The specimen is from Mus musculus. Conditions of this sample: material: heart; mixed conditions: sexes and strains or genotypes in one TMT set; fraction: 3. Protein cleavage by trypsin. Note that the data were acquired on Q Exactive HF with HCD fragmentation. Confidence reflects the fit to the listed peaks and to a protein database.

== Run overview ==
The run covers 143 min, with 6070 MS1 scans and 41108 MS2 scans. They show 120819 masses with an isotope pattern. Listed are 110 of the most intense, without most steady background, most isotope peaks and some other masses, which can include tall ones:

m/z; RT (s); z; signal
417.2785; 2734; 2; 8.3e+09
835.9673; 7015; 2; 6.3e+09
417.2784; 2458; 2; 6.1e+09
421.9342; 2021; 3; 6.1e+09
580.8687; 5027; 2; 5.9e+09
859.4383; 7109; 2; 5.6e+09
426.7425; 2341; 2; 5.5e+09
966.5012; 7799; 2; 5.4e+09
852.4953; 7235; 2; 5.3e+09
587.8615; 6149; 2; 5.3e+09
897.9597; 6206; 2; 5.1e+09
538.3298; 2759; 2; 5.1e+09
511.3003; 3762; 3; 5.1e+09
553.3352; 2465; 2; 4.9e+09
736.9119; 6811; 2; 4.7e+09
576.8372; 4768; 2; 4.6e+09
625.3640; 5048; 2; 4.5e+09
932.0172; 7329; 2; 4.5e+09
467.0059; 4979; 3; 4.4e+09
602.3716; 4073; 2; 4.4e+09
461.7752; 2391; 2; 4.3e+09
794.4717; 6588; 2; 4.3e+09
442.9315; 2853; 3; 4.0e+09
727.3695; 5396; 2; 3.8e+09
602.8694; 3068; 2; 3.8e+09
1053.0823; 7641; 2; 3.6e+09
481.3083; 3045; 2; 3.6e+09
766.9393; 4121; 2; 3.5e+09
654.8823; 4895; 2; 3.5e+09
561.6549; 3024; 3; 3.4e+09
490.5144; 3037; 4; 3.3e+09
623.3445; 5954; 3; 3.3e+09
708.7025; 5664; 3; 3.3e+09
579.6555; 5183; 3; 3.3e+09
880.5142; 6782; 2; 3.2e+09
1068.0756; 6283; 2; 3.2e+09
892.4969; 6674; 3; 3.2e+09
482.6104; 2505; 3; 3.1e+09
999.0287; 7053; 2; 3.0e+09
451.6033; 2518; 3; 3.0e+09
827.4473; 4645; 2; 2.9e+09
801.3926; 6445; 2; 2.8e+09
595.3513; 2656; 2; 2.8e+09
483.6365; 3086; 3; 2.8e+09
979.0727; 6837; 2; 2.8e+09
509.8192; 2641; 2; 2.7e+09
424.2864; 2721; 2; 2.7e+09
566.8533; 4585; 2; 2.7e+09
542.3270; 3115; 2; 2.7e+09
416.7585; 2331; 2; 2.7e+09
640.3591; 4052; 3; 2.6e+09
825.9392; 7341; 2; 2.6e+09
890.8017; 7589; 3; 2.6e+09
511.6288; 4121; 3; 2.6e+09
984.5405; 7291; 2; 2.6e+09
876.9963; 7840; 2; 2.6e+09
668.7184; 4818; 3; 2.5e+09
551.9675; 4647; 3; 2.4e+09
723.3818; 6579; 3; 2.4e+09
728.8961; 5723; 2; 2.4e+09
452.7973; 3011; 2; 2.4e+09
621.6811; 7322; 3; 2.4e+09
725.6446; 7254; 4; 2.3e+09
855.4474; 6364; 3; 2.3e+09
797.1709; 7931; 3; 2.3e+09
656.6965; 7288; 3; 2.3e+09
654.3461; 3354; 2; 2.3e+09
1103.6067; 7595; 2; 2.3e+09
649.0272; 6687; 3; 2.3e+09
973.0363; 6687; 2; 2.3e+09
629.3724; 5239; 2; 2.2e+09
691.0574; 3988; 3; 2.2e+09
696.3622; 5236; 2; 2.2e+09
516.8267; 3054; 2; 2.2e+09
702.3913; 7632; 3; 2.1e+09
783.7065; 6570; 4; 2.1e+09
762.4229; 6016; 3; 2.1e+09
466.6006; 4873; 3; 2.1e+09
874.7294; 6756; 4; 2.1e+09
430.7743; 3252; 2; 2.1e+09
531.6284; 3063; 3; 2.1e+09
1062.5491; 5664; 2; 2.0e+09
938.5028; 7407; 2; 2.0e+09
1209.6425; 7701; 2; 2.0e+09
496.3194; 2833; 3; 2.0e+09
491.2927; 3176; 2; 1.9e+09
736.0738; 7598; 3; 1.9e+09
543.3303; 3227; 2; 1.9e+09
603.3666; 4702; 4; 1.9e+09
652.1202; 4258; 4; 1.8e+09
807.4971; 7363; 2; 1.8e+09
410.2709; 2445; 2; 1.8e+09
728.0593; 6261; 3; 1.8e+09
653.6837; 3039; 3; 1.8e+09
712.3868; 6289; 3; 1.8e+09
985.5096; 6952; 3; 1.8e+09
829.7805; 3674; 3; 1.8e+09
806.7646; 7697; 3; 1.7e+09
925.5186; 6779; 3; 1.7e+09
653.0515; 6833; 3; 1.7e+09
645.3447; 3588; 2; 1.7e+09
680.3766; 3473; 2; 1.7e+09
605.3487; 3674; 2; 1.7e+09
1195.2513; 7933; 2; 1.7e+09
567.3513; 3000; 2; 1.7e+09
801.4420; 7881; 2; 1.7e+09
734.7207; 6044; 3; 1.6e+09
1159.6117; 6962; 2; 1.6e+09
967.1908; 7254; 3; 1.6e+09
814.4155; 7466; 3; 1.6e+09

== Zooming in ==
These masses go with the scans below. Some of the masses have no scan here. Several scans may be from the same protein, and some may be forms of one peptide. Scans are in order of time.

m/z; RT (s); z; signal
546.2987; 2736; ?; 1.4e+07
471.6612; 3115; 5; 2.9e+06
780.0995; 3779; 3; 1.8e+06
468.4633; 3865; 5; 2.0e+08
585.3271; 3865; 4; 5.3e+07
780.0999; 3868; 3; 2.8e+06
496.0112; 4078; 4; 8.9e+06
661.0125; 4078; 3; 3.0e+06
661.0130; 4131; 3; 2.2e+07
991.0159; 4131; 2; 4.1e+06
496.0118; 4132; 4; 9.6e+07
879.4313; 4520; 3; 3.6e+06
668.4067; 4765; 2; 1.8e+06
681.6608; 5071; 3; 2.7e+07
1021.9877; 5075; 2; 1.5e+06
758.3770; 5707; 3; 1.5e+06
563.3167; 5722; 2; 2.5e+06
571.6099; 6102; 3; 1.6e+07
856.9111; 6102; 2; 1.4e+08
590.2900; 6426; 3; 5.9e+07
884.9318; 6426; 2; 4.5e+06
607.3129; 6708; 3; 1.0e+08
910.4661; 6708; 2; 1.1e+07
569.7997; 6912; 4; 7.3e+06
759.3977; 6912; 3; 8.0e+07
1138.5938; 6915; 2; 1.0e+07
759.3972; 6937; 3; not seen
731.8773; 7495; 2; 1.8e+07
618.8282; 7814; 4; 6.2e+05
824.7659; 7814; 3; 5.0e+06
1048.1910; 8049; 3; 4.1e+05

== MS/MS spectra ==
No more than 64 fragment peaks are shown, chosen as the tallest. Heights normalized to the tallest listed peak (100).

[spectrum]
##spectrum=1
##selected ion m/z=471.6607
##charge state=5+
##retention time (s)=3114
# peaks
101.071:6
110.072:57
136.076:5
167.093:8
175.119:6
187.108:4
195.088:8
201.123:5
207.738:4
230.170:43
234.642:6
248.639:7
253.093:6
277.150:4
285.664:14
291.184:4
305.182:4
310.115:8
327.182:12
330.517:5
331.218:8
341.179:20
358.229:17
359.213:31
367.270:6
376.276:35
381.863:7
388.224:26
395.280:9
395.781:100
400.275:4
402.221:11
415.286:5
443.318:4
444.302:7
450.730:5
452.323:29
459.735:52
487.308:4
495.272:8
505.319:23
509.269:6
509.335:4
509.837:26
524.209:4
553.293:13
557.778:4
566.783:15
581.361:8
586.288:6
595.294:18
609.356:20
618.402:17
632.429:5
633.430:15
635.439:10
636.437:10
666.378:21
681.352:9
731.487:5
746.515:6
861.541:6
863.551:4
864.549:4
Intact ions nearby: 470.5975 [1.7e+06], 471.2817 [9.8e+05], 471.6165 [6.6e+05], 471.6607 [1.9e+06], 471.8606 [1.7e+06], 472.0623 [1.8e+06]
Best candidate: (+229.16)-EIHGHDVDGM(+15.99)DLGK(+229.16)K(+229.16)
Chance of being right: 0.99
Annotation: 376.276 [y1], 367.270 [y2++], 395.781 [y3++], 452.323 [y4++], 509.837 [y5++], 359.213 [b1], 609.356 [b3], 305.182 [b3++], 666.378 [b4], 402.221 [b5++], 459.735 [b6++], 509.269 [b7++], 566.783 [b8++], 595.294 [b9++], 450.730 [b6-H2O++], 557.778 [b8-H2O++], 586.288 [b9-H2O++], 331.218 [a1], 444.302 [a2], 581.361 [a3], 167.093 [internal HG-CO], 195.088 [internal HG], 253.093 [internal HD], 310.115 [internal GHD], 415.286 [internal GK(+229.16)], 110.072 [Imm-H], 230.170 [intact tag]

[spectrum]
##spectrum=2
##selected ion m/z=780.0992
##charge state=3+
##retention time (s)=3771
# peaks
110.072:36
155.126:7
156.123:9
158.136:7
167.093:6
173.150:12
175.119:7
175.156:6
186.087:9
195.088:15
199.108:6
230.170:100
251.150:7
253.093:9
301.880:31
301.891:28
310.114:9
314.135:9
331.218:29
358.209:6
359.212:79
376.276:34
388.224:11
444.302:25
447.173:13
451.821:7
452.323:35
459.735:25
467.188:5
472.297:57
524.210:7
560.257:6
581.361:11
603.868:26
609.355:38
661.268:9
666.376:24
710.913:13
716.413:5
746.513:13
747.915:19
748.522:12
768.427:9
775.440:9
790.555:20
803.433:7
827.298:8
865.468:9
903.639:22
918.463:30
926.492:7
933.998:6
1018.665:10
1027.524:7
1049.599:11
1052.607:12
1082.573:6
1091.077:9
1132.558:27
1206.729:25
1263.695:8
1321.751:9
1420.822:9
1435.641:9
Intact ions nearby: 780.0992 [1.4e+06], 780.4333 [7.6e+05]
Against scan 1, this peptide measures about 15.99 Da lighter. Recurring here: scan 1's b1, b3, b4, b6++, y1 and y4++.
Best candidate: (+229.16)-EIHGHDVDGMDLGK(+229.16)K(+229.16)
Chance of being right: 0.99
Annotation: 376.276 [y1], 790.555 [y3], 903.639 [y4], 452.323 [y4++], 1018.665 [y5], 1206.729 [y7], 603.868 [y7++], 1321.751 [y8], 1420.822 [y9], 710.913 [y9++], 768.427 [y10++], 865.468 [y12++], 933.998 [y13++], 359.212 [b1], 472.297 [b2], 609.355 [b3], 666.376 [b4], 803.433 [b5], 918.463 [b6], 459.735 [b6++], 1132.558 [b8], 1435.641 [b11], 331.218 [a1], 444.302 [a2], 581.361 [a3], 775.440 [a5], 167.093 [internal HG-CO], 195.088 [internal HG], 251.150 [internal IH], 253.093 [internal HD], 310.114 [internal GHD], 447.173 [internal HGHD], 467.188 [internal HDVD], 110.072 [Imm-H], 230.170 [intact tag]

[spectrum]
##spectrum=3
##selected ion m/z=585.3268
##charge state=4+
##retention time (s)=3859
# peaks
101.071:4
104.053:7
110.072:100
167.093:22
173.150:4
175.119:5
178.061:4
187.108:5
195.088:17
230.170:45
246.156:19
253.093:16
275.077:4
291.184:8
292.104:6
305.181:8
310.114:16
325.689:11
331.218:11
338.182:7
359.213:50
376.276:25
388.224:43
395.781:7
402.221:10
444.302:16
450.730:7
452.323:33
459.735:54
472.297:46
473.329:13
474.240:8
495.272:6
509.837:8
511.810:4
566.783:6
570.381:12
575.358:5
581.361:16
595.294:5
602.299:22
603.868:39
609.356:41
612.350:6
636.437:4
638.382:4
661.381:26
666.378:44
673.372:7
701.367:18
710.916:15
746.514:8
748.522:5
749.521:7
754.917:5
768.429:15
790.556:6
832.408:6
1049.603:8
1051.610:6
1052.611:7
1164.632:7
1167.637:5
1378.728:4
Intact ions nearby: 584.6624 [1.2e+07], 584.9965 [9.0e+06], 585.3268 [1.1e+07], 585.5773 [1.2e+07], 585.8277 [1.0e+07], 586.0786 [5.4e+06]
The same neutral mass as scan 2, at another charge. Recurring here: that scan's b4, b6++, y1, y3, y4++, y7++, y9++ and y10++.
Best candidate: (+229.16)-EIHGHDVDGMDLGK(+229.16)K(+229.16)
Chance of being right: 0.99
Annotation: 376.276 [y1], 790.556 [y3], 395.781 [y3++], 452.323 [y4++], 509.837 [y5++], 575.358 [y6++], 603.868 [y7++], 661.381 [y8++], 710.916 [y9++], 768.429 [y10++], 359.213 [b1], 472.297 [b2], 609.356 [b3], 305.181 [b3++], 666.378 [b4], 402.221 [b5++], 459.735 [b6++], 566.783 [b8++], 595.294 [b9++], 450.730 [b6-H2O++], 331.218 [a1], 444.302 [a2], 581.361 [a3], 638.382 [a4], 167.093 [internal HG-CO], 195.088 [internal HG], 253.093 [internal HD], 310.114 [internal GHD], 104.053 [Imm-M], 110.072 [Imm-H], 230.170 [intact tag]

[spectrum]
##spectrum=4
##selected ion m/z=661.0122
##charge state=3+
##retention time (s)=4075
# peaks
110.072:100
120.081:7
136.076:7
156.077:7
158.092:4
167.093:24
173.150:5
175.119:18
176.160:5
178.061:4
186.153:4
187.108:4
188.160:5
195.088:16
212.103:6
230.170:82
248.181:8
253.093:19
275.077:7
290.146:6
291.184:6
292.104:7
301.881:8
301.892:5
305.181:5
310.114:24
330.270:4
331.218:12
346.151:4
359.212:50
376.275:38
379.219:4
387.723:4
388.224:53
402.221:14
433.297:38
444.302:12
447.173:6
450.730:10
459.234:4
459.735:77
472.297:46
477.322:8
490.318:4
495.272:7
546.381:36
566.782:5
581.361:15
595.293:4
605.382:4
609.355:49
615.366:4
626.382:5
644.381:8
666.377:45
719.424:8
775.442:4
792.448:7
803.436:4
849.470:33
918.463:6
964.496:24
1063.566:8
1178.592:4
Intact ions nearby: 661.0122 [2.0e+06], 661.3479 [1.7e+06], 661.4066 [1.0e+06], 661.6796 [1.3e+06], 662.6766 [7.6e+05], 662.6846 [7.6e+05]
Compared with scan 2, this peptide measures about 357.26 Da lighter. Recurring here: scan 2's b1, b2, b3, b4, b5, b6, b6++ and y1. Shifted by that mass: scan 2's y3 to 433.297 (y2 here), y4 to 546.381 (y3 here), y7 to 849.470 (y6 here), y8 to 964.496 (y7 here), y9 to 1063.566 (y8 here).
Best candidate: (+229.16)-EIHGHDVDGMDLGK(+229.16)
Chance of being right: 0.99
Annotation: 376.275 [y1], 433.297 [y2], 546.381 [y3], 792.448 [y5], 849.470 [y6], 964.496 [y7], 1063.566 [y8], 1178.592 [y9], 359.212 [b1], 472.297 [b2], 609.355 [b3], 305.181 [b3++], 666.377 [b4], 803.436 [b5], 402.221 [b5++], 918.463 [b6], 459.735 [b6++], 566.782 [b8++], 595.293 [b9++], 644.381 [y4-NH3], 387.723 [y5-H2O++], 450.730 [b6-H2O++], 331.218 [a1], 444.302 [a2], 581.361 [a3], 775.442 [a5], 167.093 [internal HG-CO], 195.088 [internal HG], 253.093 [internal HD], 310.114 [internal GHD], 447.173 [internal HGHD], 110.072 [Imm-H], 230.170 [intact tag]

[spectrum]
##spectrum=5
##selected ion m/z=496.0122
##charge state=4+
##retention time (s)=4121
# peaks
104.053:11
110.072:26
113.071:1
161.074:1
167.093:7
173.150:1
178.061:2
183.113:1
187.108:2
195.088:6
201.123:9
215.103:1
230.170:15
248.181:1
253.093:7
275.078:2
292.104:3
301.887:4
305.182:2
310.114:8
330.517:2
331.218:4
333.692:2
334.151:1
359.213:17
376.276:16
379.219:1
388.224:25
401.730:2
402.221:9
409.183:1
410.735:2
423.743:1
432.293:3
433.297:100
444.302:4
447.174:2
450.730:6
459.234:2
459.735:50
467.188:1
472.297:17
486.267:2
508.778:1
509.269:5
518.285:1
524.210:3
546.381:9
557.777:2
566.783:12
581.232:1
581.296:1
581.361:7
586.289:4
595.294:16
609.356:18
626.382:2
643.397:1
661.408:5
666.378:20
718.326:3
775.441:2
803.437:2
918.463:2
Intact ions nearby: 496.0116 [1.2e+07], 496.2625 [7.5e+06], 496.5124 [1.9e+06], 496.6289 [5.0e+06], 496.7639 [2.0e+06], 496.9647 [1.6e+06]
The same neutral mass as scan 4, in a different charge state. Recurring here: that scan's b5++, b6, b6++, b8++, b9++, y1, y2 and y3.
Best candidate: (+229.16)-EIHGHDVDGMDLGK(+229.16)
Chance of being right: 0.99
Annotation: 376.276 [y1], 433.297 [y2], 546.381 [y3], 661.408 [y4], 359.213 [b1], 472.297 [b2], 609.356 [b3], 305.182 [b3++], 666.378 [b4], 333.692 [b4++], 803.437 [b5], 402.221 [b5++], 918.463 [b6], 459.735 [b6++], 509.269 [b7++], 566.783 [b8++], 595.294 [b9++], 718.326 [b11++], 643.397 [y4-H2O], 450.730 [b6-H2O++], 557.777 [b8-H2O++], 586.289 [b9-H2O++], 331.218 [a1], 444.302 [a2], 581.361 [a3], 775.441 [a5], 167.093 [internal HG-CO], 187.108 [internal DV-CO], 195.088 [internal HG], 215.103 [internal DV], 253.093 [internal HD], 310.114 [internal GHD], 409.183 [internal GHDV], 447.174 [internal HGHD], 467.188 [internal HDVD], 104.053 [Imm-M], 110.072 [Imm-H], 230.170 [intact tag]

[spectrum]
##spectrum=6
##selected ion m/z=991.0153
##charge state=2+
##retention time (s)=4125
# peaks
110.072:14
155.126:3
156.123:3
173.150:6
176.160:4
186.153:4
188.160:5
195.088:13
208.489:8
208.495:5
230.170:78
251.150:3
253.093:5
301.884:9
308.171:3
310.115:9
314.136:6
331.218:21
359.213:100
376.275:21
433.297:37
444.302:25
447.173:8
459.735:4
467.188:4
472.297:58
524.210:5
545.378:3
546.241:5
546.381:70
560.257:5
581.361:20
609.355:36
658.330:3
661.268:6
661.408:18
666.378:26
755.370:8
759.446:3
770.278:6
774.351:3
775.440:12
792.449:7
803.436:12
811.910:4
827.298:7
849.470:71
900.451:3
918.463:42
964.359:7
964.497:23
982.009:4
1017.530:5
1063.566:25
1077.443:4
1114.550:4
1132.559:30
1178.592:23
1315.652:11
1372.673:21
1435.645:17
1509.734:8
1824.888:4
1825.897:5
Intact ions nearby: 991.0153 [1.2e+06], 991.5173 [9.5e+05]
Same neutral mass as scan 4, in a different charge state. Recurring here: that scan's y1, y2, y3, y5, y6, y7, y8 and y9.
Best candidate: (+229.16)-EIHGHDVDGMDLGK(+229.16)
Chance of being right: 0.99
Annotation: 376.275 [y1], 433.297 [y2], 546.381 [y3], 661.408 [y4], 792.449 [y5], 849.470 [y6], 964.497 [y7], 1063.566 [y8], 1178.592 [y9], 1315.652 [y10], 658.330 [y10++], 1372.673 [y11], 1509.734 [y12], 755.370 [y12++], 811.910 [y13++], 359.213 [b1], 472.297 [b2], 609.355 [b3], 666.378 [b4], 803.436 [b5], 918.463 [b6], 1017.530 [b7], 1132.559 [b8], 1435.645 [b11], 900.451 [b6-H2O], 1114.550 [b8-H2O], 331.218 [a1], 444.302 [a2], 581.361 [a3], 775.440 [a5], 982.009 [precursor-H2O++], 195.088 [internal HG], 251.150 [internal IH], 253.093 [internal HD], 308.171 [internal IHG], 310.115 [internal GHD], 447.173 [internal HGHD], 467.188 [internal HDVD], 110.072 [Imm-H], 230.170 [intact tag]

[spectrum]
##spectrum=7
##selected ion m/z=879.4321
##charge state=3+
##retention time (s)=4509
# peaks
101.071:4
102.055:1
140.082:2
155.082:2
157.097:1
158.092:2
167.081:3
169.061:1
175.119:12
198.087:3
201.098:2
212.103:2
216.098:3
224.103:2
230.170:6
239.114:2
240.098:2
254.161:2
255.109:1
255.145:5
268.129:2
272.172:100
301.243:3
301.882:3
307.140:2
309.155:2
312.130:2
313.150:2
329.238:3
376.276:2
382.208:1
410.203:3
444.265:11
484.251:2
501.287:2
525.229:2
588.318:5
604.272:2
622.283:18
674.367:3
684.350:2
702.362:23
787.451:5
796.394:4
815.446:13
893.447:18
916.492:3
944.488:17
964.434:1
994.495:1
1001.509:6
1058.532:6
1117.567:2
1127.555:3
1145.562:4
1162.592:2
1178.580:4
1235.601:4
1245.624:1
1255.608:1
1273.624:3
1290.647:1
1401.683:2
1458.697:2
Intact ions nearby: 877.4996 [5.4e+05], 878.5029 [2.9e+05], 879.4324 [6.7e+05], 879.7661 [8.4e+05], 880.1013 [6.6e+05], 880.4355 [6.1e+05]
Best candidate: (+229.16)-VDGSNLEGGSQQGPSTPPNTPDPR
Chance of being right: 0.99
Annotation: 175.119 [y1], 272.172 [y2], 484.251 [y4], 796.394 [y7], 893.447 [y8], 994.495 [y9], 1178.580 [y11], 1235.601 [y12], 329.238 [b1], 444.265 [b2], 501.287 [b3], 588.318 [b4], 702.362 [b5], 815.446 [b6], 944.488 [b7], 1001.509 [b8], 1058.532 [b9], 1145.562 [b10], 1273.624 [b11], 1401.683 [b12], 1458.697 [b13], 158.092 [y1-NH3], 254.161 [y2-H2O], 255.145 [y2-NH3], 684.350 [b5-H2O], 1127.555 [b10-H2O], 1255.608 [b11-H2O], 301.243 [a1], 674.367 [a5], 787.451 [a6], 916.492 [a7], 1117.567 [a10], 1245.624 [a11], 155.082 [internal GP], 198.087 [internal SQ-H2O], 212.103 [internal PN], 216.098 [internal SQ], 309.155 [internal PPN], 313.150 [internal PNT], 410.203 [internal TPPN], 525.229 [internal PNTPD], 622.283 [internal PPNTPD], 101.071 [Imm-Q], 102.055 [Imm-E], 230.170 [intact tag]

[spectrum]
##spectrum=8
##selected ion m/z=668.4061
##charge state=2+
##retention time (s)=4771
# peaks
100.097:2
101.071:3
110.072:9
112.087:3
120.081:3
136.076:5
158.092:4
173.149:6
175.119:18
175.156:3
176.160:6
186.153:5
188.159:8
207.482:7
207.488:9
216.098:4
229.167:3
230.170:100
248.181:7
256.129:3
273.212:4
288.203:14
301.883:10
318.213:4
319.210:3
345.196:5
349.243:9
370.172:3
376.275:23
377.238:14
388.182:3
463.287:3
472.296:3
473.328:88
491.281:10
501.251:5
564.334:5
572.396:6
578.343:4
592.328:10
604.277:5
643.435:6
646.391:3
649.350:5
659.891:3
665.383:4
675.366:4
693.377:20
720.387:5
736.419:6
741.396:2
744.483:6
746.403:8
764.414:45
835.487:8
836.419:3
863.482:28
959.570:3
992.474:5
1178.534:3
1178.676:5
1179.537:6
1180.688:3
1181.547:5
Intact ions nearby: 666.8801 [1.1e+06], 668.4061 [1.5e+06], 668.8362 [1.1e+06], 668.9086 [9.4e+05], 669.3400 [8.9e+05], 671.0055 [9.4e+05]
Best candidate: (+229.16)-FNTTAVPK(+229.16)
Chance of being right: 0.99
Annotation: 376.275 [y1], 473.328 [y2], 572.396 [y3], 643.435 [y4], 744.483 [y5], 959.570 [y7], 377.238 [b1], 491.281 [b2], 592.328 [b3], 693.377 [b4], 764.414 [b5], 863.482 [b6], 675.366 [b4-H2O], 746.403 [b5-H2O], 349.243 [a1], 463.287 [a2], 564.334 [a3], 665.383 [a4], 736.419 [a5], 835.487 [a6], 659.891 [precursor-NH3++], 216.098 [internal NT], 388.182 [internal NTTA], 120.081 [Imm-F], 230.170 [intact tag]

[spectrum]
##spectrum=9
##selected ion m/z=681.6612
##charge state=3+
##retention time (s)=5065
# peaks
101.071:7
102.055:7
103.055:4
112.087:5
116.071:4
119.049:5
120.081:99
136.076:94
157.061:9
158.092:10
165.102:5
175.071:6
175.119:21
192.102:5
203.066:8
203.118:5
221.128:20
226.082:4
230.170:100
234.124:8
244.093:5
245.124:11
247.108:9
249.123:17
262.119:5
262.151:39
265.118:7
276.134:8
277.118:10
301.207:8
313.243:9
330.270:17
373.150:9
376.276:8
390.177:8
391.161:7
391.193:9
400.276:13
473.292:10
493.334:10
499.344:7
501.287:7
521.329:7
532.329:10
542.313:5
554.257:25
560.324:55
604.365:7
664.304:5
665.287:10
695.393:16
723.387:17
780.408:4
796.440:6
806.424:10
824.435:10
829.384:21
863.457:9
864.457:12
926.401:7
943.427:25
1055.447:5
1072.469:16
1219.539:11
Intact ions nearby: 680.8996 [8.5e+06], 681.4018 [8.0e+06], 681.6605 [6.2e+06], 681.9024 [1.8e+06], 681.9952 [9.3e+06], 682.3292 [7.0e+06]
Best candidate: SDK(+229.16)YTFENFQYESR
Chance of being right: 0.99
Annotation: 175.119 [y1], 262.151 [y2], 391.193 [y3], 554.257 [y4], 829.384 [y6], 943.427 [y7], 1072.469 [y8], 1219.539 [y9], 203.066 [b2], 560.324 [b3], 723.387 [b4], 824.435 [b5], 158.092 [y1-NH3], 245.124 [y2-NH3], 664.304 [y5-H2O], 665.287 [y5-NH3], 926.401 [y7-NH3], 1055.447 [y8-NH3], 542.313 [b3-H2O], 806.424 [b5-H2O], 175.071 [a2], 532.329 [a3], 695.393 [a4], 796.440 [a5], 221.128 [internal TF-CO], 226.082 [internal EN-H2O], 234.124 [internal NF-CO], 244.093 [internal EN], 247.108 [internal YT-H2O], 249.123 [internal TF], 262.119 [internal NF], 265.118 [internal YT], 276.134 [internal FQ], 277.118 [internal FE], 373.150 [internal FEN-H2O], 390.177 [internal NFQ], 391.161 [internal FEN], 473.292 [internal DK(+229.16)], 493.334 [internal K(+229.16)Y-CO], 521.329 [internal K(+229.16)Y], 101.071 [Imm-Q], 102.055 [Imm-E], 112.087 [Imm-R-NH3], 120.081 [Imm-F], 136.076 [Imm-Y], 230.170 [intact tag]

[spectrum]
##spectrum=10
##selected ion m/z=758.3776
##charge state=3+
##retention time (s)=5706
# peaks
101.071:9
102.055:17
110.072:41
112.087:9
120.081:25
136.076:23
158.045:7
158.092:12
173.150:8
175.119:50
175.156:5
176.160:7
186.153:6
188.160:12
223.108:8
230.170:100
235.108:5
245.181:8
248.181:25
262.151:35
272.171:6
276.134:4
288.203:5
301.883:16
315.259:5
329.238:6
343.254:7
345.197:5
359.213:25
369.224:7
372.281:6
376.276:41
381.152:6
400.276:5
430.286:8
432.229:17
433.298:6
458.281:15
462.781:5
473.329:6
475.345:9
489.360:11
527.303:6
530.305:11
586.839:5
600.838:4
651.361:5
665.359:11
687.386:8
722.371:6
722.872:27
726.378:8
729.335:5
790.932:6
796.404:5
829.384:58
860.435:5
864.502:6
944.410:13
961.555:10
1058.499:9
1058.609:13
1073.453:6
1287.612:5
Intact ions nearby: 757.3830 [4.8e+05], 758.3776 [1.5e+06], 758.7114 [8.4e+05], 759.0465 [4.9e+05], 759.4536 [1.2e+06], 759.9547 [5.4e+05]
Against scan 9, the neutral mass is about 230.15 Da heavier. Shared peaks include that scan's y1, y2 and y6.
Best candidate: (+229.16)-SDK(+229.16)YTFEN(+0.98)FQYESR
Chance of being right: 0.99
Annotation: 175.119 [y1], 262.151 [y2], 829.384 [y6], 944.410 [y7], 1073.453 [y8], 432.229 [b2], 527.303 [b5++], 600.838 [b6++], 665.359 [b7++], 722.872 [b8++], 796.404 [b9++], 860.435 [b10++], 158.092 [y1-NH3], 101.071 [Imm-Q], 102.055 [Imm-E], 112.087 [Imm-R-NH3], 120.081 [Imm-F], 136.076 [Imm-Y], 230.170 [intact tag]

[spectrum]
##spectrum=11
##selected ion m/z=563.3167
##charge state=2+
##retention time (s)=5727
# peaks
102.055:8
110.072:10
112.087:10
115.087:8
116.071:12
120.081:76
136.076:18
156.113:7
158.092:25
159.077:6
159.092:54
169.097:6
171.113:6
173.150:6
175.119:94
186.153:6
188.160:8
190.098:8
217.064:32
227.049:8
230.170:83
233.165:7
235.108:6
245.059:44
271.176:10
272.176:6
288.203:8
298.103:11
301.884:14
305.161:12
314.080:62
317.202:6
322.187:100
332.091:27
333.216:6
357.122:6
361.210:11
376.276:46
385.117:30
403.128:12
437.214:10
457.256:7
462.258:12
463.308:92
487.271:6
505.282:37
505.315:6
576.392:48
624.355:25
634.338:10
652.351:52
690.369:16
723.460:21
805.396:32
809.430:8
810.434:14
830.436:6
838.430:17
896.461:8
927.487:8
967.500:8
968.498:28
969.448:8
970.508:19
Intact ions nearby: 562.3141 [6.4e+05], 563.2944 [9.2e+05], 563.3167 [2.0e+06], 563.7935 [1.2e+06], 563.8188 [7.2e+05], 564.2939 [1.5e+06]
Best candidate: (+229.16)-SSTFWLR
Chance of being right: 0.98
Annotation: 175.119 [y1], 288.203 [y2], 809.430 [y6], 317.202 [b1], 505.282 [b3], 652.351 [b4], 838.430 [b5], 158.092 [y1-NH3], 271.176 [y2-NH3], 457.256 [y3-NH3], 487.271 [b3-H2O], 634.338 [b4-H2O], 624.355 [a4], 810.434 [a5], 112.087 [Imm-R-NH3], 120.081 [Imm-F], 159.092 [Imm-W], 230.170 [intact tag]

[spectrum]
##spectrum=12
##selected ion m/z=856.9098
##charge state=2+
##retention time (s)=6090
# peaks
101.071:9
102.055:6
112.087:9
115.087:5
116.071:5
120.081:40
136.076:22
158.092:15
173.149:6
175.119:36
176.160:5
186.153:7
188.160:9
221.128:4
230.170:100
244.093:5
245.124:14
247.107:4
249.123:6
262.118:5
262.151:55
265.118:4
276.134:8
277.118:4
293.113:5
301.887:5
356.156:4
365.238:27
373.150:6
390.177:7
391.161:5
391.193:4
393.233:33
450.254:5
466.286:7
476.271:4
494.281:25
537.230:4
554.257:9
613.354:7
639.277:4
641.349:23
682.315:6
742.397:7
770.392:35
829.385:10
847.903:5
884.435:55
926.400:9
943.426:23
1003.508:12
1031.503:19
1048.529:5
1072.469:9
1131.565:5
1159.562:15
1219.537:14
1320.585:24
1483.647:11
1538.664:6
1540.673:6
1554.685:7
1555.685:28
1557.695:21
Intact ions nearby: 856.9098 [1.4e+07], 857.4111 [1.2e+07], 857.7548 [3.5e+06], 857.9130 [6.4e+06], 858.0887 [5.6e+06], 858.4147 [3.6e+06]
Against scan 9, this peptide measures about 330.16 Da lighter. The peaks in common include scan 9's y1, y2, y3, y4, y6, y7, y8 and y9. Shifted by that mass: that scan's b4 to 393.233 (b1 here), b5 to 494.281 (b2 here).
Best candidate: (+229.16)-YTFENFQYESR
Chance of being right: 0.99
Annotation: 175.119 [y1], 262.151 [y2], 391.193 [y3], 554.257 [y4], 682.315 [y5], 829.385 [y6], 943.426 [y7], 1072.469 [y8], 1219.537 [y9], 1320.585 [y10], 393.233 [b1], 494.281 [b2], 641.349 [b3], 770.392 [b4], 884.435 [b5], 1031.503 [b6], 1159.562 [b7], 158.092 [y1-NH3], 245.124 [y2-NH3], 537.230 [y4-NH3], 926.400 [y7-NH3], 476.271 [b2-H2O], 365.238 [a1], 466.286 [a2], 613.354 [a3], 742.397 [a4], 1003.508 [a6], 1131.565 [a7], 847.903 [precursor-H2O++], 221.128 [internal TF-CO], 244.093 [internal EN], 249.123 [internal TF], 262.118 [internal NF], 265.118 [internal YE-CO], 276.134 [internal FQ], 277.118 [internal FE], 293.113 [internal YE], 373.150 [internal FEN-H2O], 390.177 [internal NFQ], 391.161 [internal FEN], 101.071 [Imm-Q], 102.055 [Imm-E], 112.087 [Imm-R-NH3], 120.081 [Imm-F], 136.076 [Imm-Y], 230.170 [intact tag]

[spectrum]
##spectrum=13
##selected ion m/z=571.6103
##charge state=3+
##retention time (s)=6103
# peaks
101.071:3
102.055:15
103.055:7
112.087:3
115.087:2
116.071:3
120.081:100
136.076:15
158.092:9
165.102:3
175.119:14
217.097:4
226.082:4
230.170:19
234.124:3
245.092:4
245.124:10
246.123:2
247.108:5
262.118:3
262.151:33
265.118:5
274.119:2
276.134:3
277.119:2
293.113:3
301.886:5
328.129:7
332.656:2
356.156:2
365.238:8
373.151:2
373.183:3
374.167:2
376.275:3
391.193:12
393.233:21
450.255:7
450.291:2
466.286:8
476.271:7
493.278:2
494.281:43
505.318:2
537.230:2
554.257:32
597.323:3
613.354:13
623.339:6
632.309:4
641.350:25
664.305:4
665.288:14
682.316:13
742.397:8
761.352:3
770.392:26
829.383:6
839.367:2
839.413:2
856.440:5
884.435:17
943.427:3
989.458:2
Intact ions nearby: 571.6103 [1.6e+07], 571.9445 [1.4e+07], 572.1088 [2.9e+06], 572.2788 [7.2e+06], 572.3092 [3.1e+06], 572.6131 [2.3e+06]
The same neutral mass as scan 12, at another charge and at about the same time. Recurring here: that scan's b5, y1, y2, y3, y4, y5, y6 and y7.
Best candidate: (+229.16)-YTFENFQYESR
Chance of being right: 0.99
Annotation: 175.119 [y1], 262.151 [y2], 391.193 [y3], 554.257 [y4], 682.316 [y5], 829.383 [y6], 943.427 [y7], 393.233 [b1], 494.281 [b2], 641.350 [b3], 770.392 [b4], 884.435 [b5], 158.092 [y1-NH3], 245.124 [y2-NH3], 373.183 [y3-H2O], 374.167 [y3-NH3], 537.230 [y4-NH3], 664.305 [y5-H2O], 665.288 [y5-NH3], 332.656 [y5-H2O++], 476.271 [b2-H2O], 623.339 [b3-H2O], 365.238 [a1], 466.286 [a2], 613.354 [a3], 742.397 [a4], 856.440 [a5], 234.124 [internal NF-CO], 262.118 [internal NF], 265.118 [internal YE-CO], 276.134 [internal FQ], 277.119 [internal FE], 293.113 [internal YE], 101.071 [Imm-Q], 102.055 [Imm-E], 112.087 [Imm-R-NH3], 120.081 [Imm-F], 136.076 [Imm-Y], 230.170 [intact tag]

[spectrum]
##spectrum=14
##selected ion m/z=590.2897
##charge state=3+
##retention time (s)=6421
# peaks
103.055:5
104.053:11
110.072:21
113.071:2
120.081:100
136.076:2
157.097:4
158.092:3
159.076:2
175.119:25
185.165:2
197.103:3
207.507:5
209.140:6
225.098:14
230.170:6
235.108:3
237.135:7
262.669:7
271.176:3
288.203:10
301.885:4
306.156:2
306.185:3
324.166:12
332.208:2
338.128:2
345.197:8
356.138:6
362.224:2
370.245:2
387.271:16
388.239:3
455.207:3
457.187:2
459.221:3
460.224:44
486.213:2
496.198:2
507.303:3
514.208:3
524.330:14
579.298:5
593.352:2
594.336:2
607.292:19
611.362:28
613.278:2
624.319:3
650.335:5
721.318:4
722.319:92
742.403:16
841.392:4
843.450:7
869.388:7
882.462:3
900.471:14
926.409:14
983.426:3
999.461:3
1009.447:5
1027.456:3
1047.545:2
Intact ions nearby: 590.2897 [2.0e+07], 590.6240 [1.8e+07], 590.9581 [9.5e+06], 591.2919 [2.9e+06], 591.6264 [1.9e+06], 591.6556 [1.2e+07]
Best candidate: (+229.16)-DDFDFGTMSHVIR
Chance of being right: 0.99
Annotation: 175.119 [y1], 288.203 [y2], 387.271 [y3], 524.330 [y4], 262.669 [y4++], 611.362 [y5], 306.185 [y5++], 742.403 [y6], 843.450 [y7], 900.471 [y8], 1047.545 [y9], 345.197 [b1], 460.224 [b2], 607.292 [b3], 722.319 [b4], 869.388 [b5], 926.409 [b6], 1027.456 [b7], 158.092 [y1-NH3], 271.176 [y2-NH3], 370.245 [y3-NH3], 507.303 [y4-NH3], 593.352 [y5-H2O], 594.336 [y5-NH3], 882.462 [y8-H2O], 1009.447 [b7-H2O], 579.298 [a3], 841.392 [a5], 999.461 [a7], 159.076 [internal GT], 197.103 [internal SH-CO], 209.140 [internal HV-CO], 225.098 [internal SH], 237.135 [internal HV], 306.156 [internal SHV-H2O], 324.166 [internal SHV], 338.128 [internal MSH-H2O], 356.138 [internal MSH], 455.207 [internal MSHV], 457.187 [internal TMSH], 104.053 [Imm-M], 110.072 [Imm-H], 120.081 [Imm-F], 230.170 [intact tag]

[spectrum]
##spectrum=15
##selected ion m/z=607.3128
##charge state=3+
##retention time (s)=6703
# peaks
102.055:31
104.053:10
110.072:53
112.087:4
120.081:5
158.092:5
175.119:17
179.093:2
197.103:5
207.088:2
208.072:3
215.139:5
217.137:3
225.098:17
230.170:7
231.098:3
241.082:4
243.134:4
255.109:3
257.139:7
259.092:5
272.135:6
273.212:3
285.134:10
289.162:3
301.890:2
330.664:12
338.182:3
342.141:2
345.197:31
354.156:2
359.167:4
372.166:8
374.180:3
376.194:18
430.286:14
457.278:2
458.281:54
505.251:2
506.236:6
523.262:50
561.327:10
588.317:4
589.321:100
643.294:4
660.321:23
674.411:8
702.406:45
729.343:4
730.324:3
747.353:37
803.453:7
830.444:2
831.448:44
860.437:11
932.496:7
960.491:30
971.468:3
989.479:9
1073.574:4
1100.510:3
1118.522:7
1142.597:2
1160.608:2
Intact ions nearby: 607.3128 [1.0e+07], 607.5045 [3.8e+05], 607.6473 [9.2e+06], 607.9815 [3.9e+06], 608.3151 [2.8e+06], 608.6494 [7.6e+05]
Best candidate: (+229.16)-DIMIEELSHFSNR
Chance of being right: 0.99
Annotation: 175.119 [y1], 289.162 [y2], 376.194 [y3], 523.262 [y4], 660.321 [y5], 330.664 [y5++], 747.353 [y6], 374.180 [y6++], 860.437 [y7], 989.479 [y8], 1118.522 [y9], 345.197 [b1], 458.281 [b2], 589.321 [b3], 702.406 [b4], 831.448 [b5], 960.491 [b6], 1073.574 [b7], 1160.608 [b8], 158.092 [y1-NH3], 272.135 [y2-NH3], 359.167 [y3-NH3], 505.251 [y4-H2O], 506.236 [y4-NH3], 643.294 [y5-NH3], 729.343 [y6-H2O], 730.324 [y6-NH3], 971.468 [y8-H2O], 1100.510 [y9-H2O], 1142.597 [b8-H2O], 430.286 [a2], 561.327 [a3], 674.411 [a4], 803.453 [a5], 932.496 [a6], 197.103 [internal SH-CO], 207.088 [internal SH-H2O], 215.139 [internal IE-CO], 225.098 [internal SH], 231.098 [internal EE-CO], 241.082 [internal EE-H2O], 243.134 [internal IE], 257.139 [internal HF-CO], 259.092 [internal EE], 285.134 [internal HF], 338.182 [internal LSH], 354.156 [internal SHF-H2O], 372.166 [internal SHF], 102.055 [Imm-E], 104.053 [Imm-M], 110.072 [Imm-H], 112.087 [Imm-R-NH3], 120.081 [Imm-F], 230.170 [intact tag]

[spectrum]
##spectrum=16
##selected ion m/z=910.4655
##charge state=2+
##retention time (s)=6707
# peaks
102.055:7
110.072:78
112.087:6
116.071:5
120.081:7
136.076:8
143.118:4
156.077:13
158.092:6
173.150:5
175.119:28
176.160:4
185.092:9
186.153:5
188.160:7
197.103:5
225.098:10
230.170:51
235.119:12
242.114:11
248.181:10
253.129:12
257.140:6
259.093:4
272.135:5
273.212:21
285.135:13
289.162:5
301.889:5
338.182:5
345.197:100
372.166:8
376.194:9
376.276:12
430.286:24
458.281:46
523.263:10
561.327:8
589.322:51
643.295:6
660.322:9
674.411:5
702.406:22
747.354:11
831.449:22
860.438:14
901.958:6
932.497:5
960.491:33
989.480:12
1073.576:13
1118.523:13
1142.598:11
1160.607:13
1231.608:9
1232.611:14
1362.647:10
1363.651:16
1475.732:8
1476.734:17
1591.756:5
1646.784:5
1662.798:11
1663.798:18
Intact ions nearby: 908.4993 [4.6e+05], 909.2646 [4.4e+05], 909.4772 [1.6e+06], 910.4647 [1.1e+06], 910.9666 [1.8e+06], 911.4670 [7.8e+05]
Same neutral mass as scan 15, at another charge and at about the same time. Recurring here: scan 15's y2, y3, y4, y5, y6, y7, y8 and y9.
Best candidate: (+229.16)-DIMIEELSHFSNR
Chance of being right: 0.99
Annotation: 175.119 [y1], 289.162 [y2], 376.194 [y3], 523.263 [y4], 660.322 [y5], 747.354 [y6], 860.438 [y7], 989.480 [y8], 1118.523 [y9], 1231.608 [y10], 1362.647 [y11], 1475.732 [y12], 345.197 [b1], 458.281 [b2], 589.322 [b3], 702.406 [b4], 831.449 [b5], 960.491 [b6], 1073.576 [b7], 1160.607 [b8], 158.092 [y1-NH3], 272.135 [y2-NH3], 643.295 [y5-NH3], 1142.598 [b8-H2O], 430.286 [a2], 561.327 [a3], 674.411 [a4], 932.497 [a6], 901.958 [precursor-NH3++], 197.103 [internal SH-CO], 225.098 [internal SH], 257.140 [internal HF-CO], 259.093 [internal EE], 285.135 [internal HF], 338.182 [internal LSH], 372.166 [internal SHF], 102.055 [Imm-E], 110.072 [Imm-H], 112.087 [Imm-R-NH3], 120.081 [Imm-F], 230.170 [intact tag], 1363.651 [y11 M+1]

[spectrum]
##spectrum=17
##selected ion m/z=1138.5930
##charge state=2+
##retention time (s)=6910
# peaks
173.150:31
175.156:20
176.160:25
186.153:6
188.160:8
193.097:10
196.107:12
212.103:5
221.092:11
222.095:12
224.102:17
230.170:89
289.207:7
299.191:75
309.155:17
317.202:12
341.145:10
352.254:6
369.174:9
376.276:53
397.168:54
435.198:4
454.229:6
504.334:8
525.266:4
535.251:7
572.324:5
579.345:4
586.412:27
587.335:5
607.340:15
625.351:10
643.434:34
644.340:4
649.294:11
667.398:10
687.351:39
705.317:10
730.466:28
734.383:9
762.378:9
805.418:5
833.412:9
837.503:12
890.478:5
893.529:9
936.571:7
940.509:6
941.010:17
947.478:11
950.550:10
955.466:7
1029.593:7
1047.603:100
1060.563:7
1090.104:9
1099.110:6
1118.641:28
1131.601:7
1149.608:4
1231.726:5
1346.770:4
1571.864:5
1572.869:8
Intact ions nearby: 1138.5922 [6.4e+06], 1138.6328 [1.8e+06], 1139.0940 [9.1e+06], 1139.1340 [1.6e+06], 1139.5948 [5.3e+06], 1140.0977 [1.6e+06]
Best candidate: (+229.16)-S(+79.97)PPNPENIAPGYSGPLK(+229.16)
Chance of being right: 0.99
Annotation: 376.276 [y1], 586.412 [y3], 643.434 [y4], 730.466 [y5], 893.529 [y6], 950.550 [y7], 1047.603 [y8], 1118.641 [y9], 1231.726 [y10], 1571.864 [y13], 940.509 [y16++], 397.168 [b1], 705.317 [b4], 1029.593 [y8-H2O], 607.340 [b4-H3PO4], 947.478 [b7-H3PO4], 1060.563 [b8-H3PO4], 1131.601 [b9-H3PO4], 369.174 [a1], 193.097 [internal GY-CO], 212.103 [internal PN], 221.092 [internal GY], 309.155 [internal PPN], 341.145 [internal NPE], 454.229 [internal PENI], 525.266 [internal PENIA], 535.251 [internal PPNPE], 649.294 [internal PPNPEN], 230.170 [intact tag], 1572.869 [y13 M+1]

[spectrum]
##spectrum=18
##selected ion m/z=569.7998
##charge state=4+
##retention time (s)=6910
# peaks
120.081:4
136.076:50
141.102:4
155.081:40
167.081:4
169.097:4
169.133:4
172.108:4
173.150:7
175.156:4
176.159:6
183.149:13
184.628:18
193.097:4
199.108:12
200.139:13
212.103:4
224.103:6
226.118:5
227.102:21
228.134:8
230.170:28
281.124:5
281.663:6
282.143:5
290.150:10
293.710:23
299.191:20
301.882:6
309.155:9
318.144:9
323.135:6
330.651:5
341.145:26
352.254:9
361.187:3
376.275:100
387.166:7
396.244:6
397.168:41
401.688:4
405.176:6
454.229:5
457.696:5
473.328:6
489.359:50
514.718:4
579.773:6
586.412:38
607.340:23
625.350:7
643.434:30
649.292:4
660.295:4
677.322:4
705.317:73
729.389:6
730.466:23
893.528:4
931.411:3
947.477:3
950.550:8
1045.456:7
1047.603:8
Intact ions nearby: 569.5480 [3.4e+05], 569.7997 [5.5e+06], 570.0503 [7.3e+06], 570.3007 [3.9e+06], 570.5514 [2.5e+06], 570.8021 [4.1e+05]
The same neutral mass as scan 17, in a different charge state and at about the same time. The peaks in common include that scan's b4, y1, y3, y4, y5, y6, y7 and y8.
Best candidate: (+229.16)-S(+79.97)PPNPENIAPGYSGPLK(+229.16)
Chance of being right: 0.99
Annotation: 376.275 [y1], 489.359 [y2], 586.412 [y3], 293.710 [y3++], 643.434 [y4], 730.466 [y5], 893.528 [y6], 950.550 [y7], 1047.603 [y8], 397.168 [b1], 705.317 [b4], 931.411 [b6], 1045.456 [b7], 729.389 [y12-NH3++], 396.244 [b2-H3PO4], 607.340 [b4-H3PO4], 947.477 [b7-H3PO4], 677.322 [a4], 141.102 [internal AP-CO], 155.081 [internal PG], 169.097 [internal AP], 199.108 [internal PE-CO], 200.139 [internal NI-CO], 212.103 [internal PN], 226.118 [internal APG], 227.102 [internal PE], 228.134 [internal NI], 309.155 [internal PPN], 318.144 [internal PGY], 323.135 [internal NPE-H2O], 341.145 [internal NPE], 405.176 [internal PGYS], 454.229 [internal PENI], 649.292 [internal PPNPEN], 136.076 [Imm-Y], 230.170 [intact tag]

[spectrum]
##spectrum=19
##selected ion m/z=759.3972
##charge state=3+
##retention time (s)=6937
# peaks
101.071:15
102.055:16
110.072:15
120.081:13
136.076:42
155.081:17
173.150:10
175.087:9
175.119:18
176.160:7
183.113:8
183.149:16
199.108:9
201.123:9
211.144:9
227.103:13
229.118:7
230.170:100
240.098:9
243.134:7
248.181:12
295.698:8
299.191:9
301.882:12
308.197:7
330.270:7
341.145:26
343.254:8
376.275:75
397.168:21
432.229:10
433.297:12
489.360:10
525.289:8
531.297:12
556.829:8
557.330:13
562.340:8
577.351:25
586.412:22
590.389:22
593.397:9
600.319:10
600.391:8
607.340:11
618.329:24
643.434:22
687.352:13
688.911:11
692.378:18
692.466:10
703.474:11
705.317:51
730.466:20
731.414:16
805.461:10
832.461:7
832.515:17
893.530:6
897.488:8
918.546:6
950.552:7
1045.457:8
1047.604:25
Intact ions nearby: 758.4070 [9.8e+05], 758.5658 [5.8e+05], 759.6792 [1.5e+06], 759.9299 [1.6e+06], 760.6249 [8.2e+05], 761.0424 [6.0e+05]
Same neutral mass as scan 18, in a different charge state and at about the same time. Recurring here: that scan's y1, y2, y3, y4, y5, y6, y7 and y8.
Best candidate: (+229.16)-S(+79.97)PPNPENIAPGYSGPLK(+229.16)
Chance of being right: 0.99
Annotation: 376.275 [y1], 489.360 [y2], 586.412 [y3], 643.434 [y4], 730.466 [y5], 893.530 [y6], 950.552 [y7], 1047.604 [y8], 397.168 [b1], 705.317 [b4], 1045.457 [b7], 607.340 [b4-H3PO4], 341.145 [internal NPE], 102.055 [Imm-E], 136.076 [Imm-Y], 230.170 [intact tag]

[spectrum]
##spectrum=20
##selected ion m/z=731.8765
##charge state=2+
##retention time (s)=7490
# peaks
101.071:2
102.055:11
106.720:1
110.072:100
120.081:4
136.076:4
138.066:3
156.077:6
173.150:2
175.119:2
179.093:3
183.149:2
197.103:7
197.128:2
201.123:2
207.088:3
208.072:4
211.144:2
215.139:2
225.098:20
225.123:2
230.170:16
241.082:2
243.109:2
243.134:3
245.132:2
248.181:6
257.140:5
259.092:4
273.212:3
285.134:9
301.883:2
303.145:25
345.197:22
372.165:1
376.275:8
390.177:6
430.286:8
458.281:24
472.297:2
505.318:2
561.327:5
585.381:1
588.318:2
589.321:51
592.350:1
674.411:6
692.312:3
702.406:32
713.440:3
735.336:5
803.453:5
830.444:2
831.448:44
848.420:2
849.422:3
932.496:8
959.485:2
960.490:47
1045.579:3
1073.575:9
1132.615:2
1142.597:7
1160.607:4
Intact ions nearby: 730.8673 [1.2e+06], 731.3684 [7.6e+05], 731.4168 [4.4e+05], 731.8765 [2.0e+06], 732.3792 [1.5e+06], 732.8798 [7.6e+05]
Compared with scan 16, the neutral mass is about 357.18 Da lighter. The peaks in common include scan 16's b1, b2, b3, b4, b5, b6, b7 and b8. Shifted by that mass: that scan's y5 to 303.145 (y2 here), y6 to 390.177 (y3 here).
Best candidate: (+229.16)-DIMIEELSHF
Chance of being right: 0.99
Annotation: 303.145 [y2], 390.177 [y3], 345.197 [b1], 458.281 [b2], 589.321 [b3], 702.406 [b4], 831.448 [b5], 960.490 [b6], 1073.575 [b7], 1160.607 [b8], 285.134 [y2-H2O], 372.165 [y3-H2O], 1142.597 [b8-H2O], 430.286 [a2], 561.327 [a3], 674.411 [a4], 803.453 [a5], 932.496 [a6], 1045.579 [a7], 1132.615 [a8], 197.103 [internal SH-CO], 201.123 [internal LS], 207.088 [internal SH-H2O], 215.139 [internal IE-CO], 225.098 [internal SH], 225.123 [internal IE-H2O], 241.082 [internal EE-H2O], 243.134 [internal IE], 245.132 [internal IM], 259.092 [internal EE], 102.055 [Imm-E], 110.072 [Imm-H], 120.081 [Imm-F], 230.170 [intact tag]

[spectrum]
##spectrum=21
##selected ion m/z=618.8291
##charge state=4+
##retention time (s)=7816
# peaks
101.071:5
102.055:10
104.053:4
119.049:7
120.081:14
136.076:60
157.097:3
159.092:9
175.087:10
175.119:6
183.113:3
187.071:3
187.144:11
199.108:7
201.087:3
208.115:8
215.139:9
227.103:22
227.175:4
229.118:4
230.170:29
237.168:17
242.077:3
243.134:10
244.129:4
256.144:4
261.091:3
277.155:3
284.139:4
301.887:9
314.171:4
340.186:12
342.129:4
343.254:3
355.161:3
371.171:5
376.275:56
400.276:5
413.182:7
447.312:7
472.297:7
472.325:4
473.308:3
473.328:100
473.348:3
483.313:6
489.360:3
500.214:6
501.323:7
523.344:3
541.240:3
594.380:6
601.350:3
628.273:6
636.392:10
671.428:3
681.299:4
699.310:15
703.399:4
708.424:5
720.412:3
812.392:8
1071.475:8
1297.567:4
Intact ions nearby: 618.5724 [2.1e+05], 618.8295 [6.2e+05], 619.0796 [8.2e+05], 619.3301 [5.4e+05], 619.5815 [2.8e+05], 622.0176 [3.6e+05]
Best candidate: SPWEQAIGSDPELLEALYPK(+229.16)
Chance of being right: 0.99
Annotation: 376.275 [y1], 473.328 [y2], 237.168 [y2++], 636.392 [y3], 371.171 [b3], 500.214 [b4], 628.273 [b5], 699.310 [b6], 812.392 [b7], 1071.475 [b10], 1297.567 [b12], 681.299 [b6-H2O], 157.097 [a2], 199.108 [internal PE-CO], 201.087 [internal EA], 215.139 [internal EL-CO], 227.103 [internal PE], 227.175 [internal LL], 243.134 [internal EL], 256.144 [internal PW-CO], 277.155 [internal LY], 284.139 [internal PW], 314.171 [internal LEA], 340.186 [internal PEL], 342.129 [internal DPE], 413.182 [internal PWE], 541.240 [internal PWEQ], 101.071 [Imm-Q], 102.055 [Imm-E], 136.076 [Imm-Y], 159.092 [Imm-W], 230.170 [intact tag]

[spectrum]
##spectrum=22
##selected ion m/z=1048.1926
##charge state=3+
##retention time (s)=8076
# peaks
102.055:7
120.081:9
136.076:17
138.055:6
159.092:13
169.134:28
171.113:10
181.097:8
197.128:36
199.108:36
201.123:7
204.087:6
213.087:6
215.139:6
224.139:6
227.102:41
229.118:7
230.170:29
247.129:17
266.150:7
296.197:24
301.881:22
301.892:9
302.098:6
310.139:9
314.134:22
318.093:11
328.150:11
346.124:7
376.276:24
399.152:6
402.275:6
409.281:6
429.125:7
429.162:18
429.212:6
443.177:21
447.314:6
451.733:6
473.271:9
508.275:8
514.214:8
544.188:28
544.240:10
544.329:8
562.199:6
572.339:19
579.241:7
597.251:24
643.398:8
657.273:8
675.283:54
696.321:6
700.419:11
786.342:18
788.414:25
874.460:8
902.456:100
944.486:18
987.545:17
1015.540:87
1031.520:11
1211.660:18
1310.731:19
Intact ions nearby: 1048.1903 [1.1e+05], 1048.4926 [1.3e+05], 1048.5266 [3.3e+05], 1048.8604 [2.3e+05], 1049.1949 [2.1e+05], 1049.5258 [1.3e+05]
Best candidate: (+229.16)-GWVSENIPVVITTEPTEDATVPESDDL
Chance of being right: 0.90
Annotation: 247.129 [y2], 675.283 [y6], 473.271 [b2], 572.339 [b3], 788.414 [b5], 902.456 [b6], 1015.540 [b7], 1211.660 [b9], 1310.731 [b10], 229.118 [y2-H2O], 657.273 [y6-H2O], 874.460 [a6], 987.545 [a7], 296.197 [internal PVV], 310.139 [internal TEP-H2O], 314.134 [internal PES], 318.093 [internal SDD], 328.150 [internal TEP], 346.124 [internal TED], 409.281 [internal IPVV], 429.162 [internal PESD], 443.177 [internal PTED], 514.214 [internal PTEDA], 544.188 [internal PESDD], 102.055 [Imm-E], 159.092 [Imm-W], 230.170 [intact tag]

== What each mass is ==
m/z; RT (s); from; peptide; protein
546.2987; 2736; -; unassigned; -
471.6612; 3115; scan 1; (+229.16)-EIHGHDVDGM(+15.99)DLGK(+229.16)K(+229.16); Myoz2
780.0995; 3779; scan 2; (+229.16)-EIHGHDVDGMDLGK(+229.16)K(+229.16); Myoz2
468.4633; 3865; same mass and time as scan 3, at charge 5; (+229.16)-EIHGHDVDGMDLGK(+229.16)K(+229.16); Myoz2
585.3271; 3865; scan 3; (+229.16)-EIHGHDVDGMDLGK(+229.16)K(+229.16); Myoz2
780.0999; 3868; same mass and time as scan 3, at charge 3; (+229.16)-EIHGHDVDGMDLGK(+229.16)K(+229.16); Myoz2
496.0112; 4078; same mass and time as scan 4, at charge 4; (+229.16)-EIHGHDVDGMDLGK(+229.16); Myoz2
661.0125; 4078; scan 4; (+229.16)-EIHGHDVDGMDLGK(+229.16); Myoz2
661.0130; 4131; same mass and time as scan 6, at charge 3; (+229.16)-EIHGHDVDGMDLGK(+229.16); Myoz2
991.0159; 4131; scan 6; (+229.16)-EIHGHDVDGMDLGK(+229.16); Myoz2
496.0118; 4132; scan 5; (+229.16)-EIHGHDVDGMDLGK(+229.16); Myoz2
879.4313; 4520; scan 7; (+229.16)-VDGSNLEGGSQQGPSTPPNTPDPR; Myoz2
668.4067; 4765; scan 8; (+229.16)-FNTTAVPK(+229.16); Myoz2
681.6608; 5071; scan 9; SDK(+229.16)YTFENFQYESR; Myoz2
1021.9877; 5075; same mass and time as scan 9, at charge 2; SDK(+229.16)YTFENFQYESR; Myoz2
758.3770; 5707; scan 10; (+229.16)-SDK(+229.16)YTFEN(+0.98)FQYESR; Myoz2
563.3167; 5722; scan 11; (+229.16)-SSTFWLR; Rhot1
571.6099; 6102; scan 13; (+229.16)-YTFENFQYESR; Myoz2
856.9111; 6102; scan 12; (+229.16)-YTFENFQYESR; Myoz2
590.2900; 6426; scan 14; (+229.16)-DDFDFGTMSHVIR; Nnt
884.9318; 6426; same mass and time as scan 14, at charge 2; (+229.16)-DDFDFGTMSHVIR; Nnt
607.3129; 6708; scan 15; (+229.16)-DIMIEELSHFSNR; Myoz2
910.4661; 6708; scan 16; (+229.16)-DIMIEELSHFSNR; Myoz2
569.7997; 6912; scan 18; (+229.16)-S(+79.97)PPNPENIAPGYSGPLK(+229.16); Myoz2
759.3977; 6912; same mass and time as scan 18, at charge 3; (+229.16)-S(+79.97)PPNPENIAPGYSGPLK(+229.16); Myoz2
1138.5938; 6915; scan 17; (+229.16)-S(+79.97)PPNPENIAPGYSGPLK(+229.16); Myoz2
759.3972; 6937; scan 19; (+229.16)-S(+79.97)PPNPENIAPGYSGPLK(+229.16); Myoz2
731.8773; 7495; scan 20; (+229.16)-DIMIEELSHF; Myoz2
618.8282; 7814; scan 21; SPWEQAIGSDPELLEALYPK(+229.16); Myoz2
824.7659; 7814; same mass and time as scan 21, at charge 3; SPWEQAIGSDPELLEALYPK(+229.16); Myoz2
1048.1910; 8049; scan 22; (+229.16)-GWVSENIPVVITTEPTEDATVPESDDL; Myoz2

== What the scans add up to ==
- Scans 1, 2, 3, 4, 5, 6, 7, 8, 9, 10, 12, 13, 15, 16, 17, 18, 19, 20, 21 and 22: 11 peptides of Myozenin-2 (Myoz2, Q9JJW5). These scans cover residues 21-35, 41-53, 65-78, 92-132, 139-146, 150-169 and 238-264 of its 264 residues.